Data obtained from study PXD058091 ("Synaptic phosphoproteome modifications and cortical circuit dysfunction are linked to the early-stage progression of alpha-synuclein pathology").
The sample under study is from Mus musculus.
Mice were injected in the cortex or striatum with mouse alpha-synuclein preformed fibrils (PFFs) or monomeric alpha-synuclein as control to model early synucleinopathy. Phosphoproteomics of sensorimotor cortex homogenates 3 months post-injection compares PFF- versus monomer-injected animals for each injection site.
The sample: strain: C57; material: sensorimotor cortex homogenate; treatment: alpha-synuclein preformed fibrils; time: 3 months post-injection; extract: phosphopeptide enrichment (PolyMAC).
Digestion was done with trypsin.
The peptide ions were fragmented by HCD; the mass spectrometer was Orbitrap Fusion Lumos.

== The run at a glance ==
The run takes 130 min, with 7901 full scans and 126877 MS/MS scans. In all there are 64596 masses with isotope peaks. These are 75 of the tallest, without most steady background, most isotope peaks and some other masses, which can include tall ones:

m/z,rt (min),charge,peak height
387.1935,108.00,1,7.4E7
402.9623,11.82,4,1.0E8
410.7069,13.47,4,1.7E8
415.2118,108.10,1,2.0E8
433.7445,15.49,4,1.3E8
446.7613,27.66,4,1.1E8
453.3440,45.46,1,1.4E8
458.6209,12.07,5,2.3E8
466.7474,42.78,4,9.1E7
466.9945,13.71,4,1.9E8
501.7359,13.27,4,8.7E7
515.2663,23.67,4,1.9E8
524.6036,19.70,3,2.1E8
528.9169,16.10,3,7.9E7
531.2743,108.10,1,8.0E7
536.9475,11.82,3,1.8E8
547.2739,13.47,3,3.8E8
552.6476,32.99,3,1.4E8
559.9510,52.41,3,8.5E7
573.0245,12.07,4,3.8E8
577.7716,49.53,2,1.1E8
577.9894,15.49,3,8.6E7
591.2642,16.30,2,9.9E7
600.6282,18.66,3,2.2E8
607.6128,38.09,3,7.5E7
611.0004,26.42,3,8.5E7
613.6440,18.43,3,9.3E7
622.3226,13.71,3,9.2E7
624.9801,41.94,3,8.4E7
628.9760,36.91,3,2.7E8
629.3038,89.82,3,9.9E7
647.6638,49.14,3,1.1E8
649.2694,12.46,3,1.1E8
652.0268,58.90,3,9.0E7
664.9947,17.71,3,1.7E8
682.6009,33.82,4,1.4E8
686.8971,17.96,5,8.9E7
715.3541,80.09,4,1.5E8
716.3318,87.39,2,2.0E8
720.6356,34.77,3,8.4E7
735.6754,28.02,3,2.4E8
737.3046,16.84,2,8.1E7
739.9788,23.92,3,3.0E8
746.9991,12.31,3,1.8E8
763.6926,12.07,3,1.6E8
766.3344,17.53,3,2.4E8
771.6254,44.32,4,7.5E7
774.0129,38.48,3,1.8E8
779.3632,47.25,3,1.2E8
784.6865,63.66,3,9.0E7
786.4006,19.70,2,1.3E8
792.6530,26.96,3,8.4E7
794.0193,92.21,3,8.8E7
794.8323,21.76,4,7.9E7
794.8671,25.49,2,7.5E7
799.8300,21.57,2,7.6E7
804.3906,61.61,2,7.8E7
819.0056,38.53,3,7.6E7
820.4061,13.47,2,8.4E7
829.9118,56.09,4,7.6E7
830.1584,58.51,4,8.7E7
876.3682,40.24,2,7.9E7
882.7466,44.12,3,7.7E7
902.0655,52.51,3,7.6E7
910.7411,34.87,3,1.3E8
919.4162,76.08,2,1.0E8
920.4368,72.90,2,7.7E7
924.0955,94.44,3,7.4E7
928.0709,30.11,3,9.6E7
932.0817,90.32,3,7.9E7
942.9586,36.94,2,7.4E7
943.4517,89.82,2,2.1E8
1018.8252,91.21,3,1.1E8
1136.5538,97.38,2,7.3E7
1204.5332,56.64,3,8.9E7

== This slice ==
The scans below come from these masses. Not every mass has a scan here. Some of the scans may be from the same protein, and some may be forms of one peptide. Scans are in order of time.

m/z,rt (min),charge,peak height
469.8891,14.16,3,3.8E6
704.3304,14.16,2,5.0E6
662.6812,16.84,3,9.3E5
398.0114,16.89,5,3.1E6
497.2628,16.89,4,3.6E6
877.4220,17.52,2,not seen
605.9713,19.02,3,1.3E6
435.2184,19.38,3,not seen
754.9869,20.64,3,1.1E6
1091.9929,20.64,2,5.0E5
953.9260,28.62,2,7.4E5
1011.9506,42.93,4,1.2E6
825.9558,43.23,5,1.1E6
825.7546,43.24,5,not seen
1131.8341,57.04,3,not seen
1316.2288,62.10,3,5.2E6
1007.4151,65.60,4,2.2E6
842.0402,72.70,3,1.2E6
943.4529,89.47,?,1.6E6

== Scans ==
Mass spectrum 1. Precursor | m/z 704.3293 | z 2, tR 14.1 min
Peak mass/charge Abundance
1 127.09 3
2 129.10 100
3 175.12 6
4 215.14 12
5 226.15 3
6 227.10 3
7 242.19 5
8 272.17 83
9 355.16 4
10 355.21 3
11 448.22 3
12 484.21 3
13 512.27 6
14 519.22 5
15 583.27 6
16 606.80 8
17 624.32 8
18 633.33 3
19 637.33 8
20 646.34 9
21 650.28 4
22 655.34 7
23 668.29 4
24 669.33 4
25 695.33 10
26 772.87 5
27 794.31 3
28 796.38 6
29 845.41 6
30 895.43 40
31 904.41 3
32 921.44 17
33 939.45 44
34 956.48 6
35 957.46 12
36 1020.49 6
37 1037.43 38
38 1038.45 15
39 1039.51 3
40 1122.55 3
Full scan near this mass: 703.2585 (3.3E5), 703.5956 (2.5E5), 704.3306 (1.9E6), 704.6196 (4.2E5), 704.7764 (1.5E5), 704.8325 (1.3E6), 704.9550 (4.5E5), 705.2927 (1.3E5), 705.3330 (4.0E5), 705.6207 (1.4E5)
Peak labels:
mz,ion
175.12,y1 +R
272.17,y2 +P
1037.43,y8
519.22,y8++
583.27,y9++ +K
355.21,y3-H3PO4
794.31,y6-NH3
939.45,y8-H3PO4
215.14,a2
655.34,p-H3PO4++
695.33,p-H2O++
226.15,int(KP)
227.10,int(PE)
242.19,int(LK)
355.16,int(PEQ)
484.21,int(PEQE)
Best match: ELKPEQETT(ph)PR (probable, 95%)
Protein: Band 4.1-like protein 1 (Epb41l1, Q9Z2H5)

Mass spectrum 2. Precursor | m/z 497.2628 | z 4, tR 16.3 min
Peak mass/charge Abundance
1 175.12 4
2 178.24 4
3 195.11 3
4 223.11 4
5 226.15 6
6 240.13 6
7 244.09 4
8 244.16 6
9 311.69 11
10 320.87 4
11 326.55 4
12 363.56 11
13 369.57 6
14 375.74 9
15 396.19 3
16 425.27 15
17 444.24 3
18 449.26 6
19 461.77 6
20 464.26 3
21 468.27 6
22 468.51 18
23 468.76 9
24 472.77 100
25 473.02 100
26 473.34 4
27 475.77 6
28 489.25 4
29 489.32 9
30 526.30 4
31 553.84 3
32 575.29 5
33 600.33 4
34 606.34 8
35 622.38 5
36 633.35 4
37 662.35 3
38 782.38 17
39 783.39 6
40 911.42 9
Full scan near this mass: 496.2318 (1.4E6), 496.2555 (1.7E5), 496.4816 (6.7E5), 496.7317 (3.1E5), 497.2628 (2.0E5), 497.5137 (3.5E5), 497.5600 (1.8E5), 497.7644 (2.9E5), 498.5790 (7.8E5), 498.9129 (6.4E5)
Peak labels:
mz,ion
175.12,y1 +R
622.38,y5
311.69,y5++
375.74,y6++ +K
425.27,y7++ +V
489.32,y8++ +K
326.55,y8+++
553.84,y9++ +E
369.57,y9+++
782.38,b8-H3PO4
911.42,b9-H3PO4
472.77,p-H3PO4++++
195.11,int(PP)
226.15,int(KP)
473.02,p-H3PO4++++ isotope
Best match: AGLREGS(ph)EEKVKPPRPR (probable, 90%)
Protein: Band 4.1-like protein 1 (Epb41l1, Q9Z2H5)

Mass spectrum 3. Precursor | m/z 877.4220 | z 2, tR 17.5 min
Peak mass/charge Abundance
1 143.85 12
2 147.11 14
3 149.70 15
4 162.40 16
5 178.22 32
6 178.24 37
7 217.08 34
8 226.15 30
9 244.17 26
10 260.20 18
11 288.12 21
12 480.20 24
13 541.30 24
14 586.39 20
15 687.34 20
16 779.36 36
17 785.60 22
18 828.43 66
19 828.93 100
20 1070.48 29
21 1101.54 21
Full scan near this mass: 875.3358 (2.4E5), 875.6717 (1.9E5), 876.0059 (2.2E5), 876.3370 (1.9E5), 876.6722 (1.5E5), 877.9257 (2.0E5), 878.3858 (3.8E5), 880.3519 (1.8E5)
Peak labels:
mz,ion
147.11,y1 +K
260.20,y2 +I
586.39,y5 +PTK
217.08,b2 +SE
288.12,b3 +A
1070.48,b10-H3PO4
828.43,p-H3PO4++
828.93,p-H3PO4++ isotope
Best match: SEAEEGEVRT(ph)PTKIK (probable, 85%)
Protein: Band 4.1-like protein 1 (Epb41l1, Q9Z2H5)

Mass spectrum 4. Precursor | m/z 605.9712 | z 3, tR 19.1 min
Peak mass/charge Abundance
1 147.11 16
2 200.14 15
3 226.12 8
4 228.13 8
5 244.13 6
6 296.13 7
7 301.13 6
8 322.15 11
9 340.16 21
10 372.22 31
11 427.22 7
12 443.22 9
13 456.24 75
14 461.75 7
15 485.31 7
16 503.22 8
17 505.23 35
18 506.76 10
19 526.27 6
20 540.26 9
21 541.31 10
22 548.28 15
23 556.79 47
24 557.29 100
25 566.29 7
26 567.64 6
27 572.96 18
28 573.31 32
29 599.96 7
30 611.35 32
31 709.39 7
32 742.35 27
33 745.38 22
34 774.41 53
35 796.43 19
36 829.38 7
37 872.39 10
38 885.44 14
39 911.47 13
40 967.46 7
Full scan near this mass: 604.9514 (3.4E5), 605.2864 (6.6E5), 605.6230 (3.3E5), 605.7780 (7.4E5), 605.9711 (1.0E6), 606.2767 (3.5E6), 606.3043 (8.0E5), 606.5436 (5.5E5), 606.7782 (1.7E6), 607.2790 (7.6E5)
Peak labels:
mz,ion
147.11,y1 +K
541.31,b5
709.39,b7 +PA
796.43,b8 +S
456.24,y4-H2O
461.75,y9-H3PO4++
573.31,p-H3PO4+++
599.96,p-H2O+++
Best match: RLPSSPASPS(ph)PKGTPEK (possible, 55%); or RLPSSPASPSPKGT(ph)PEK (unlikely, 35%)
These differ only in where the modification sits.
Protein: Band 4.1-like protein 1 (Epb41l1, Q9Z2H5)

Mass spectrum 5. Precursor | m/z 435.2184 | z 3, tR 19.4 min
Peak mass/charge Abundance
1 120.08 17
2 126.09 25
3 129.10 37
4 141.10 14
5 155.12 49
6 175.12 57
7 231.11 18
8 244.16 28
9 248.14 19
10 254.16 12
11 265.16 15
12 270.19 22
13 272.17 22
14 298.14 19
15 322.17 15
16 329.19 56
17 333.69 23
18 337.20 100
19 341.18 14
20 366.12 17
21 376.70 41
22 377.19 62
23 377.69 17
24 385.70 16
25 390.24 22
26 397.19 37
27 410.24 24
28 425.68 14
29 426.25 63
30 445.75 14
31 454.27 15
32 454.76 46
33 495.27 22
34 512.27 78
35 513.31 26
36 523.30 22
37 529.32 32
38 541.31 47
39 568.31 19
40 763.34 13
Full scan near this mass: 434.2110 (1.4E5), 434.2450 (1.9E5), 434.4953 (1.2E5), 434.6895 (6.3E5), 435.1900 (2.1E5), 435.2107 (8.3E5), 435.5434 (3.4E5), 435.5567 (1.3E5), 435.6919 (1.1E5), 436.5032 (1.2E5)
Peak labels:
mz,ion
244.16,y2 +PK
763.34,y7
425.68,y8++ +S
270.19,b2 +RL
454.27,b4 +PS
541.31,b5 +S
129.10,y1-H2O
410.24,y4-H2O
568.31,y6-H3PO4
376.70,y8-H3PO4++
175.12,b3-H2O++
523.30,b5-H2O
Best match: RLPSSPAS(ph)PSPK (possible, 50%); or RLPSSPASPS(ph)PK (possible, 40%)
These differ only in where the modification sits.
Protein: Band 4.1-like protein 1 (Epb41l1, Q9Z2H5)

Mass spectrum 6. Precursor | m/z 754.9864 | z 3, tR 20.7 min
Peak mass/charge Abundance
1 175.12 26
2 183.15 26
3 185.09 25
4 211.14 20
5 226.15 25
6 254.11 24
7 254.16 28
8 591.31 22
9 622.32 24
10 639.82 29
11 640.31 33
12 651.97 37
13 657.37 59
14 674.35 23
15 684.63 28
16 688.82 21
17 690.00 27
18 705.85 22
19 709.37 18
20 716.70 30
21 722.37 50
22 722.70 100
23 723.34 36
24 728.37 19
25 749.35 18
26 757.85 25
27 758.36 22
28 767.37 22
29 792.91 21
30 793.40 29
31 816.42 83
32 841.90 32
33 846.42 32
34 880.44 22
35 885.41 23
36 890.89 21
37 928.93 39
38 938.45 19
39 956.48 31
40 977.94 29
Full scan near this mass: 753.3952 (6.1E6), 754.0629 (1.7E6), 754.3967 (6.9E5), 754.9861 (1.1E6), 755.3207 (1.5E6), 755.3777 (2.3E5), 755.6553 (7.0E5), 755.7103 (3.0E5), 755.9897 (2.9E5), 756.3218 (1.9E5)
Peak labels:
mz,ion
175.12,y1 +R
816.42,y7
640.31,y11++
211.14,b2 +LP
956.48,y9-H3PO4
591.31,y11-H3PO4++
723.34,y13-H3PO4++
890.89,y16-H3PO4++
977.94,y18-H3PO4++
622.32,b7-H3PO4
183.15,a2
Best match: LPSSPAS(ph)PS(ph)PKGT(ph)PEKASER (likely, 75%); or LPSS(ph)PASPS(ph)PKGT(ph)PEKASER (unlikely, 10%)
These differ only in where the modification sits.
Protein: Band 4.1-like protein 1 (Epb41l1, Q9Z2H5)

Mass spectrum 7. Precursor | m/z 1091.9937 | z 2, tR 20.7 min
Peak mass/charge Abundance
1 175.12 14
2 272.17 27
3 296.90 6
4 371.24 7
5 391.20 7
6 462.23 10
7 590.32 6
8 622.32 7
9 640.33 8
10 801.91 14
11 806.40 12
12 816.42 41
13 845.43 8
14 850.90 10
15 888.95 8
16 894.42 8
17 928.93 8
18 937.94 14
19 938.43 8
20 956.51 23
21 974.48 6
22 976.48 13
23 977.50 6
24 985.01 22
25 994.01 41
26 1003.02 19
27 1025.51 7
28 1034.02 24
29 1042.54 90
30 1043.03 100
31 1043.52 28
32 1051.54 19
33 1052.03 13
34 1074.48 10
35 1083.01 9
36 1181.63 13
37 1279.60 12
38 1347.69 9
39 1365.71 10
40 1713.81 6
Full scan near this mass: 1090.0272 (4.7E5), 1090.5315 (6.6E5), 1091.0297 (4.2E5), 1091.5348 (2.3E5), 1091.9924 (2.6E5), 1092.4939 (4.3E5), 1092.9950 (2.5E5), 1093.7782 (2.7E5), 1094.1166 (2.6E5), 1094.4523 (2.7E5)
Peak labels:
mz,ion
175.12,y1 +R
391.20,y3 +SE
462.23,y4 +A
590.32,y5 +K
816.42,y7 +PE
1279.60,y11
640.33,b7
1181.63,y11-H3PO4
850.90,y16-H3PO4++
894.42,y17-H3PO4++
937.94,y18-H3PO4++
622.32,b7-H2O
806.40,b9-H3PO4
Best match: LPSSPASPS(ph)PKGT(ph)PEKASER (likely, 80%); or LPSSPAS(ph)PSPKGT(ph)PEKASER (unlikely, 15%)
These differ only in where the modification sits.
Protein: Band 4.1-like protein 1 (Epb41l1, Q9Z2H5)

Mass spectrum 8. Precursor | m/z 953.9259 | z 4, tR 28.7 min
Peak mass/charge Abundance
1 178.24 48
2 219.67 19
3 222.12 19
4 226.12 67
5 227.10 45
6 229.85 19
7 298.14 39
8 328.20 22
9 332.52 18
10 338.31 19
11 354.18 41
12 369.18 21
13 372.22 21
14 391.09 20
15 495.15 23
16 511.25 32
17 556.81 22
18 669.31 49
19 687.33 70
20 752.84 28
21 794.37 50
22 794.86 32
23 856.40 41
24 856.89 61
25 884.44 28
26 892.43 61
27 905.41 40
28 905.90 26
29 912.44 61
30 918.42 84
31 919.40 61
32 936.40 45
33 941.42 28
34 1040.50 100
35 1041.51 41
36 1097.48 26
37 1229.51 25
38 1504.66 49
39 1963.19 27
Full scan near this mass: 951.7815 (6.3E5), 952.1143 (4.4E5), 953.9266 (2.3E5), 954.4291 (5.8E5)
Peak labels:
mz,ion
918.42,y8
1504.66,y14
752.84,y14++
328.20,b3 +KAQ
687.33,b6 +EET
912.44,b8 +PQ
1040.50,b9 +Q
669.31,b12++ +PEA
892.43,y17-H3PO4++
1229.51,y23-H2O++
226.12,int(PQ)
227.10,int(PE)
298.14,int(PEA)
354.18,int(PQQ)
369.18,int(PEAA)
511.25,int(PEAAAA)
Best match: KAQEETPQQPEAAAAVTT(ph)PVT(ph)PAGHSHPETNSNEK (likely, 75%); or KAQEETPQQPEAAAAVT(ph)TPVT(ph)PAGHSHPETNSNEK (unlikely, 15%)
These differ only in where the modification sits.
Protein: Band 4.1-like protein 1 (Epb41l1, Q9Z2H5)

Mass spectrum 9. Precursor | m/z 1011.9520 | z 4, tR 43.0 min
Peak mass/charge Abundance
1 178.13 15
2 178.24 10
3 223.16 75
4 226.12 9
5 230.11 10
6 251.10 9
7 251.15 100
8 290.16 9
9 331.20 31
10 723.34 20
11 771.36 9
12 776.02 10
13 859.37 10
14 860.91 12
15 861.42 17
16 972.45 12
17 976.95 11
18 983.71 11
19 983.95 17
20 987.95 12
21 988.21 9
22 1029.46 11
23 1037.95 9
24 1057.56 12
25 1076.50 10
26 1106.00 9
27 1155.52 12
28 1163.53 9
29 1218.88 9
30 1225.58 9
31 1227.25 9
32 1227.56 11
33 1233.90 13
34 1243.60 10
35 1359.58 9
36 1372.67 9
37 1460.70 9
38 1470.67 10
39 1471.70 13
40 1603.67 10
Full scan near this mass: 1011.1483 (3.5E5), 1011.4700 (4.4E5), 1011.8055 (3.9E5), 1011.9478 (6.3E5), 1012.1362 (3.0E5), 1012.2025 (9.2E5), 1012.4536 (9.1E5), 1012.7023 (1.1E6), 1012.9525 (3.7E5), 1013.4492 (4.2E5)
Peak labels:
mz,ion
331.20,y3 +PSK
1155.52,y10
1470.67,y13 +EAD
251.15,b2 +HL
723.34,b6
860.91,b15++
983.95,b17++ +MD
1057.56,y10-H3PO4
1372.67,y13-H3PO4
223.16,a2
230.11,int(TQ)
251.10,int(YS)
861.42,b15++ isotope
Best match: HLTQQDTRPAEQSLDMDDKDYSEADGLSERTT(ph)PSK (unlikely, 35%); or HLTQQDTRPAEQSLDMDDKDYSEADGLS(ph)ERTTPSK (unlikely, 15%); or HLTQQDTRPAEQSLDMDDKDYSEADGLSERT(ph)TPSK (unlikely, 10%)
These differ only in where the modification sits.
Protein: Band 4.1-like protein 1 (Epb41l1, Q9Z2H5), if the peptide is right

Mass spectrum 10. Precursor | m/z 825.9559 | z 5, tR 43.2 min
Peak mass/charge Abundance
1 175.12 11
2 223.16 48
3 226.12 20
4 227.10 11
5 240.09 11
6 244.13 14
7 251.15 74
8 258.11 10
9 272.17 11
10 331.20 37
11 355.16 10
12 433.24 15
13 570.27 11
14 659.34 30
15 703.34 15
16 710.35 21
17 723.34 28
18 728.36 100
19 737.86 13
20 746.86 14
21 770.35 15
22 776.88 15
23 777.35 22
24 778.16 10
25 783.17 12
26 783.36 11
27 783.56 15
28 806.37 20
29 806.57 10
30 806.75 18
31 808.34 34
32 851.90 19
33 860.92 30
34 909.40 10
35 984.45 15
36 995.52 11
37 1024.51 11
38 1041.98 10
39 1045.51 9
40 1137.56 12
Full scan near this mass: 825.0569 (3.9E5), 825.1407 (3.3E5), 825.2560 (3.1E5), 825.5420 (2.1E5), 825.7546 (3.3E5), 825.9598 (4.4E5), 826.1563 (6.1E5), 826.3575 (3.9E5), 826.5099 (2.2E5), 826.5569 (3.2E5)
Peak labels:
mz,ion
331.20,y3 +PSK
251.15,b2 +HL
723.34,b6
703.34,b12++
746.86,b13++ +S
860.92,b15++ +LD
737.86,b13-H2O++
223.16,a2
Best match: HLTQQDTRPAEQSLDMDDKDYS(ph)EADGLSERTT(ph)PSK via the M+1 peak (unlikely, 15%); or HLTQQDTRPAEQSLDMDDKDYSEADGLS(ph)ERTT(ph)PSK via the M+1 peak (unlikely, 10%); or HLTQQDTRPAEQSLDMDDKDYS(ph)EADGLS(ph)ERTTPSK via the M+1 peak (unlikely, 10%); or HLTQQDTRPAEQSLDMDDKDYS(ph)EADGLSERT(ph)TPSK via the M+1 peak (unlikely, 5%)
These differ only in where the modification sits.
Protein: Band 4.1-like protein 1 (Epb41l1, Q9Z2H5), if the peptide is right

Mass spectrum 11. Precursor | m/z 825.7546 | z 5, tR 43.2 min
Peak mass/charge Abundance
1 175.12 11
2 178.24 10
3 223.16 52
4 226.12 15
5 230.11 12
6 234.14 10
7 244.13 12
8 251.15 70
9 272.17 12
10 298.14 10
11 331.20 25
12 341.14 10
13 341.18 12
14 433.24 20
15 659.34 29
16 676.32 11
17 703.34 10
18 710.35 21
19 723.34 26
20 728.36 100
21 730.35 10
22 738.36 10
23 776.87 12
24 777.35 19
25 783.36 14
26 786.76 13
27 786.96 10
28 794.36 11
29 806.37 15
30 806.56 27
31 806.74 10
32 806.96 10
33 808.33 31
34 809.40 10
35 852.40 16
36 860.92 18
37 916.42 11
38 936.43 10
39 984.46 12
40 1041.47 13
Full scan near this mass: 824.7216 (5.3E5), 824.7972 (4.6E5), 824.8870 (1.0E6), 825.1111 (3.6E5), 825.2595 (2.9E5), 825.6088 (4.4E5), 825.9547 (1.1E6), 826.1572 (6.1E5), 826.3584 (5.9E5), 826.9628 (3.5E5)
Peak labels:
mz,ion
234.14,y2 +SK
331.20,y3 +P
251.15,b2 +HL
723.34,b6
703.34,b12++
860.92,b15++ +SLD
1041.47,b18++ +MDD
806.37,b7-H2O
738.36,b13-NH3++
852.40,b15-NH3++
223.16,a2
298.14,int(PAE)
Best match: HLTQQDTRPAEQSLDMDDKDYS(ph)EADGLSERTT(ph)PSK (unlikely, 10%); or HLTQQDTRPAEQSLDMDDKDYSEADGLS(ph)ERTT(ph)PSK (unlikely, 10%); or HLTQQDTRPAEQSLDMDDKDY(ph)SEADGLSERTT(ph)PSK (unlikely, 5%); or HLTQQDTRPAEQSLDMDDKDYS(ph)EADGLS(ph)ERTTPSK (unlikely, 5%)
These differ only in where the modification sits.
Protein: Band 4.1-like protein 1 (Epb41l1, Q9Z2H5), if the peptide is right

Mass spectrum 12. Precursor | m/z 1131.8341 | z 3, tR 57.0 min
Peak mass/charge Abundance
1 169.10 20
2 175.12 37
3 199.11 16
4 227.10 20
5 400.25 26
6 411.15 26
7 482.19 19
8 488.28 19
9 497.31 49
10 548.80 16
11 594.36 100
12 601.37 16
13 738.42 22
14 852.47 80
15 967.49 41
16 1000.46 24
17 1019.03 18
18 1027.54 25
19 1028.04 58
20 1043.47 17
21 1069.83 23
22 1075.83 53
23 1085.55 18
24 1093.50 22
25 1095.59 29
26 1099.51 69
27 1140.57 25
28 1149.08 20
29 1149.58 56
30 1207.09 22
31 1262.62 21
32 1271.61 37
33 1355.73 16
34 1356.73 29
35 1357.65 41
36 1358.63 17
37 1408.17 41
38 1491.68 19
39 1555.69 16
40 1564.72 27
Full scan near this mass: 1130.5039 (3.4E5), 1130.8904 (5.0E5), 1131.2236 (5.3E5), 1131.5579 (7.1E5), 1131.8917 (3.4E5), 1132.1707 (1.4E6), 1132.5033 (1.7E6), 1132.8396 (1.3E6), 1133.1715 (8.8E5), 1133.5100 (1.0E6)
Peak labels:
mz,ion
175.12,y1 +R
488.28,y4 +AIE
601.37,y5 +L
738.42,y6 +H
852.47,y7 +N
967.49,y8 +D
1095.59,y9 +K
1027.54,y17++
1149.08,y19++ +QD
169.10,b2 +AP
1019.03,y17-NH3++
1140.57,y19-NH3++
1262.62,y21-NH3++
482.19,b5-H3PO4
1028.04,y17++ isotope
Best match: APES(ph)DTGDEDQDQERDAVFLKDNHLAIER (likely, 70%); or APESDT(ph)GDEDQDQERDAVFLKDNHLAIER (unlikely, 20%)
These differ only in where the modification sits.
Protein: a variant or close relative of Band 4.1-like protein 1 (Epb41l1, Q9Z2H5)

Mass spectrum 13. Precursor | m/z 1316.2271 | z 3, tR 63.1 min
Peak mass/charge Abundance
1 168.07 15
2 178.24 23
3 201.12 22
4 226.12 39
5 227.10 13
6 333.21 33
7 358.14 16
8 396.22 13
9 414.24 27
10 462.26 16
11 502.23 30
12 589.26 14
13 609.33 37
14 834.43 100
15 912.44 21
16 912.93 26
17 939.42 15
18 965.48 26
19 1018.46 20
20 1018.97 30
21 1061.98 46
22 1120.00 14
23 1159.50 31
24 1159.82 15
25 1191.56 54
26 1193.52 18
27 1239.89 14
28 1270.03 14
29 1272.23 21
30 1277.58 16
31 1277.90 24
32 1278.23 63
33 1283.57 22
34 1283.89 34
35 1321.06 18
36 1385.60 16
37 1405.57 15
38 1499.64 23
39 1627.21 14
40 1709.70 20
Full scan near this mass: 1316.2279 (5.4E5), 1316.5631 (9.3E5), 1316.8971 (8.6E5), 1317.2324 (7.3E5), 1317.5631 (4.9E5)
Peak labels:
mz,ion
333.21,y3 +SVK
462.26,y4 +E
609.33,y5 +F
834.43,y7 +PQ
965.48,y8 +M
1191.56,y10 +PE
912.44,y16++
1018.46,y18++ +PD
1061.98,y19++ +S
414.24,b4
1709.70,b16
396.22,b4-H2O
1120.00,b22-H3PO4++
201.12,a2
1283.57,p-H3PO4+++
226.12,int(PQ)
227.10,int(PE)
358.14,int(PEM)
502.23,int(PQFE)
589.26,int(PQFES)
1018.97,y18++ isotope
Best match: DLKGPSS(ph)QEDESGGLEDSPDRGAC(cam)STPEMPQFESVK (unlikely, 35%); or DLKGPSSQEDES(ph)GGLEDSPDRGAC(cam)STPEMPQFESVK (unlikely, 25%); or DLKGPS(ph)SQEDESGGLEDSPDRGAC(cam)STPEMPQFESVK (unlikely, 20%)
These differ only in where the modification sits.
Protein: Band 4.1-like protein 1 (Epb41l1, Q9Z2H5)

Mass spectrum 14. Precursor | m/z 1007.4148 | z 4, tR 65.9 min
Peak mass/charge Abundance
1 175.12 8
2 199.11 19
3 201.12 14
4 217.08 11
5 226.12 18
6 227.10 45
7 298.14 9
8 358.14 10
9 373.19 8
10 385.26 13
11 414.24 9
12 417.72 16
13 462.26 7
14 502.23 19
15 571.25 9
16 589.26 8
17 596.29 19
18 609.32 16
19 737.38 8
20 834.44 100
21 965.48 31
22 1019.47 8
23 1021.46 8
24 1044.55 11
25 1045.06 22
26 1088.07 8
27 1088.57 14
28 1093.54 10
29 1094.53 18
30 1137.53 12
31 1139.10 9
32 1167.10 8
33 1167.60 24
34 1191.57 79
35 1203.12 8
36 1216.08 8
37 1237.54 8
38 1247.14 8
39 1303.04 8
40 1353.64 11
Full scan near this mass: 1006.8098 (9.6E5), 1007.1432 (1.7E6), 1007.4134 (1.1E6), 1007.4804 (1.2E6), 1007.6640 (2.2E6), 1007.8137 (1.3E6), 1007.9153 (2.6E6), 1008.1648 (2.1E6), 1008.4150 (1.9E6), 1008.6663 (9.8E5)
Peak labels:
mz,ion
462.26,y4
609.32,y5 +F
737.38,y6 +Q
834.44,y7 +P
417.72,y7++
965.48,y8 +M
1094.53,y9 +E
1191.57,y10 +P
596.29,y10++
414.24,b4
199.11,b4-NH3++
201.12,a2
217.08,int(ES)
226.12,int(PQ)
227.10,int(PE)
358.14,int(PEM)
373.19,int(PQF)
502.23,int(PQFE)
589.26,int(PQFES)
Best match: DLKGPS(ph)SQEDESGGLEDS(ph)PDRGAC(cam)STPEMPQFESVK (unlikely, 10%); or DLKGPSS(ph)QEDESGGLEDS(ph)PDRGAC(cam)STPEMPQFESVK (unlikely, 10%); or DLKGPSSQEDES(ph)GGLEDS(ph)PDRGAC(cam)STPEMPQFESVK (unlikely, 5%)
These differ only in where the modification sits.
Protein: Band 4.1-like protein 1 (Epb41l1, Q9Z2H5), if the peptide is right

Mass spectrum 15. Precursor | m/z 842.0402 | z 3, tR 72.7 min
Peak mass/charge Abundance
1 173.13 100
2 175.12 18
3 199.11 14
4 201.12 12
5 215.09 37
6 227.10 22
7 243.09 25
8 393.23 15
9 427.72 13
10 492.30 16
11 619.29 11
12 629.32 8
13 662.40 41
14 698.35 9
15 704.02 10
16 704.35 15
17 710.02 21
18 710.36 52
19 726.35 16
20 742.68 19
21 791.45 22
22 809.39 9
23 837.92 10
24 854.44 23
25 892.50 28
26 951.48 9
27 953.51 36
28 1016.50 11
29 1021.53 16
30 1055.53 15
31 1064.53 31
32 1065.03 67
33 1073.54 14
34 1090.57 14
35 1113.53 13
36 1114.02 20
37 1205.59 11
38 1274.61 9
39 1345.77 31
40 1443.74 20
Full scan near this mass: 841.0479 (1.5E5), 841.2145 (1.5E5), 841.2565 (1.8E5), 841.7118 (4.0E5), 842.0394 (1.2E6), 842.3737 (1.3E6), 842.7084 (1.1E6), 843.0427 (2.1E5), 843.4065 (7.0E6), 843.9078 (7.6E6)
Peak labels:
mz,ion
175.12,y1 +R
393.23,y3 +FA
492.30,y4 +V
662.40,y6 +GL
791.45,y7 +E
892.50,y8 +T
1021.53,y9 +E
201.12,b2 +SL
1090.57,y10-H3PO4
1205.59,y11-H3PO4
1113.53,y19-H3PO4++
173.13,a2
809.39,p-H3PO4+++
726.35,int(PELDRD)
1114.02,y19-H3PO4++ isotope
Best match: SLPELDRDKS(ph)DS(ph)ETEGLVFAR (likely, 65%); or S(ph)LPELDRDKSDS(ph)ETEGLVFAR (unlikely, 30%)
These differ only in where the modification sits.
Protein: a variant or close relative of Band 4.1-like protein 1 (Epb41l1, Q9Z2H5)

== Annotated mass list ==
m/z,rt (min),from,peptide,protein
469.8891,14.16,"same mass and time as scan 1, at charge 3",ELKPEQETT(ph)PR,Epb41l1
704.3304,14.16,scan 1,ELKPEQETT(ph)PR,Epb41l1
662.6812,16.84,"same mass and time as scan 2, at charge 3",AGLREGS(ph)EEKVKPPRPR,Epb41l1
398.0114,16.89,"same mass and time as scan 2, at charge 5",AGLREGS(ph)EEKVKPPRPR,Epb41l1
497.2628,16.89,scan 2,AGLREGS(ph)EEKVKPPRPR,Epb41l1
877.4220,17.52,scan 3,SEAEEGEVRT(ph)PTKIK,Epb41l1
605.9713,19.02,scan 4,RLPSSPASPS(ph)PKGTPEK (site uncertain),Epb41l1
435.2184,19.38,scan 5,RLPSSPAS(ph)PSPK (site uncertain),Epb41l1
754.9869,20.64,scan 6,LPSSPAS(ph)PS(ph)PKGT(ph)PEKASER (site uncertain),Epb41l1
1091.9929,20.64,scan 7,LPSSPASPS(ph)PKGT(ph)PEKASER (site uncertain),Epb41l1
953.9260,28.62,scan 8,KAQEETPQQPEAAAAVTT(ph)PVT(ph)PAGHSHPETNSNEK (site uncertain),Epb41l1
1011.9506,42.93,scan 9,HLTQQDTRPAEQSLDMDDKDYSEADGLSERTT(ph)PSK (only a guess),"Epb41l1, if the peptide is right"
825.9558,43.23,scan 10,HLTQQDTRPAEQSLDMDDKDYS(ph)EADGLSERTT(ph)PSK via the M+1 peak (only a guess),"Epb41l1, if the peptide is right"
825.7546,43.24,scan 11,HLTQQDTRPAEQSLDMDDKDYS(ph)EADGLSERTT(ph)PSK (only a guess),"Epb41l1, if the peptide is right"
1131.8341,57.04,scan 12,APES(ph)DTGDEDQDQERDAVFLKDNHLAIER (site uncertain),a variant or close relative of Epb41l1
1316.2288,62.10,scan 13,DLKGPSS(ph)QEDESGGLEDSPDRGAC(cam)STPEMPQFESVK (site uncertain),Epb41l1
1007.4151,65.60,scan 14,DLKGPS(ph)SQEDESGGLEDS(ph)PDRGAC(cam)STPEMPQFESVK (only a guess),"Epb41l1, if the peptide is right"
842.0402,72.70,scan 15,SLPELDRDKS(ph)DS(ph)ETEGLVFAR (site uncertain),a variant or close relative of Epb41l1
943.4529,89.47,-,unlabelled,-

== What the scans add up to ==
- Scans 1, 2, 3, 4, 5, 6, 7, 8, 12, 13 and 15: 10 peptides of Band 4.1-like protein 1 (Epb41l1, Q9Z2H5) or of its close relatives. Scans 9, 10, 11 and 14 may belong here too.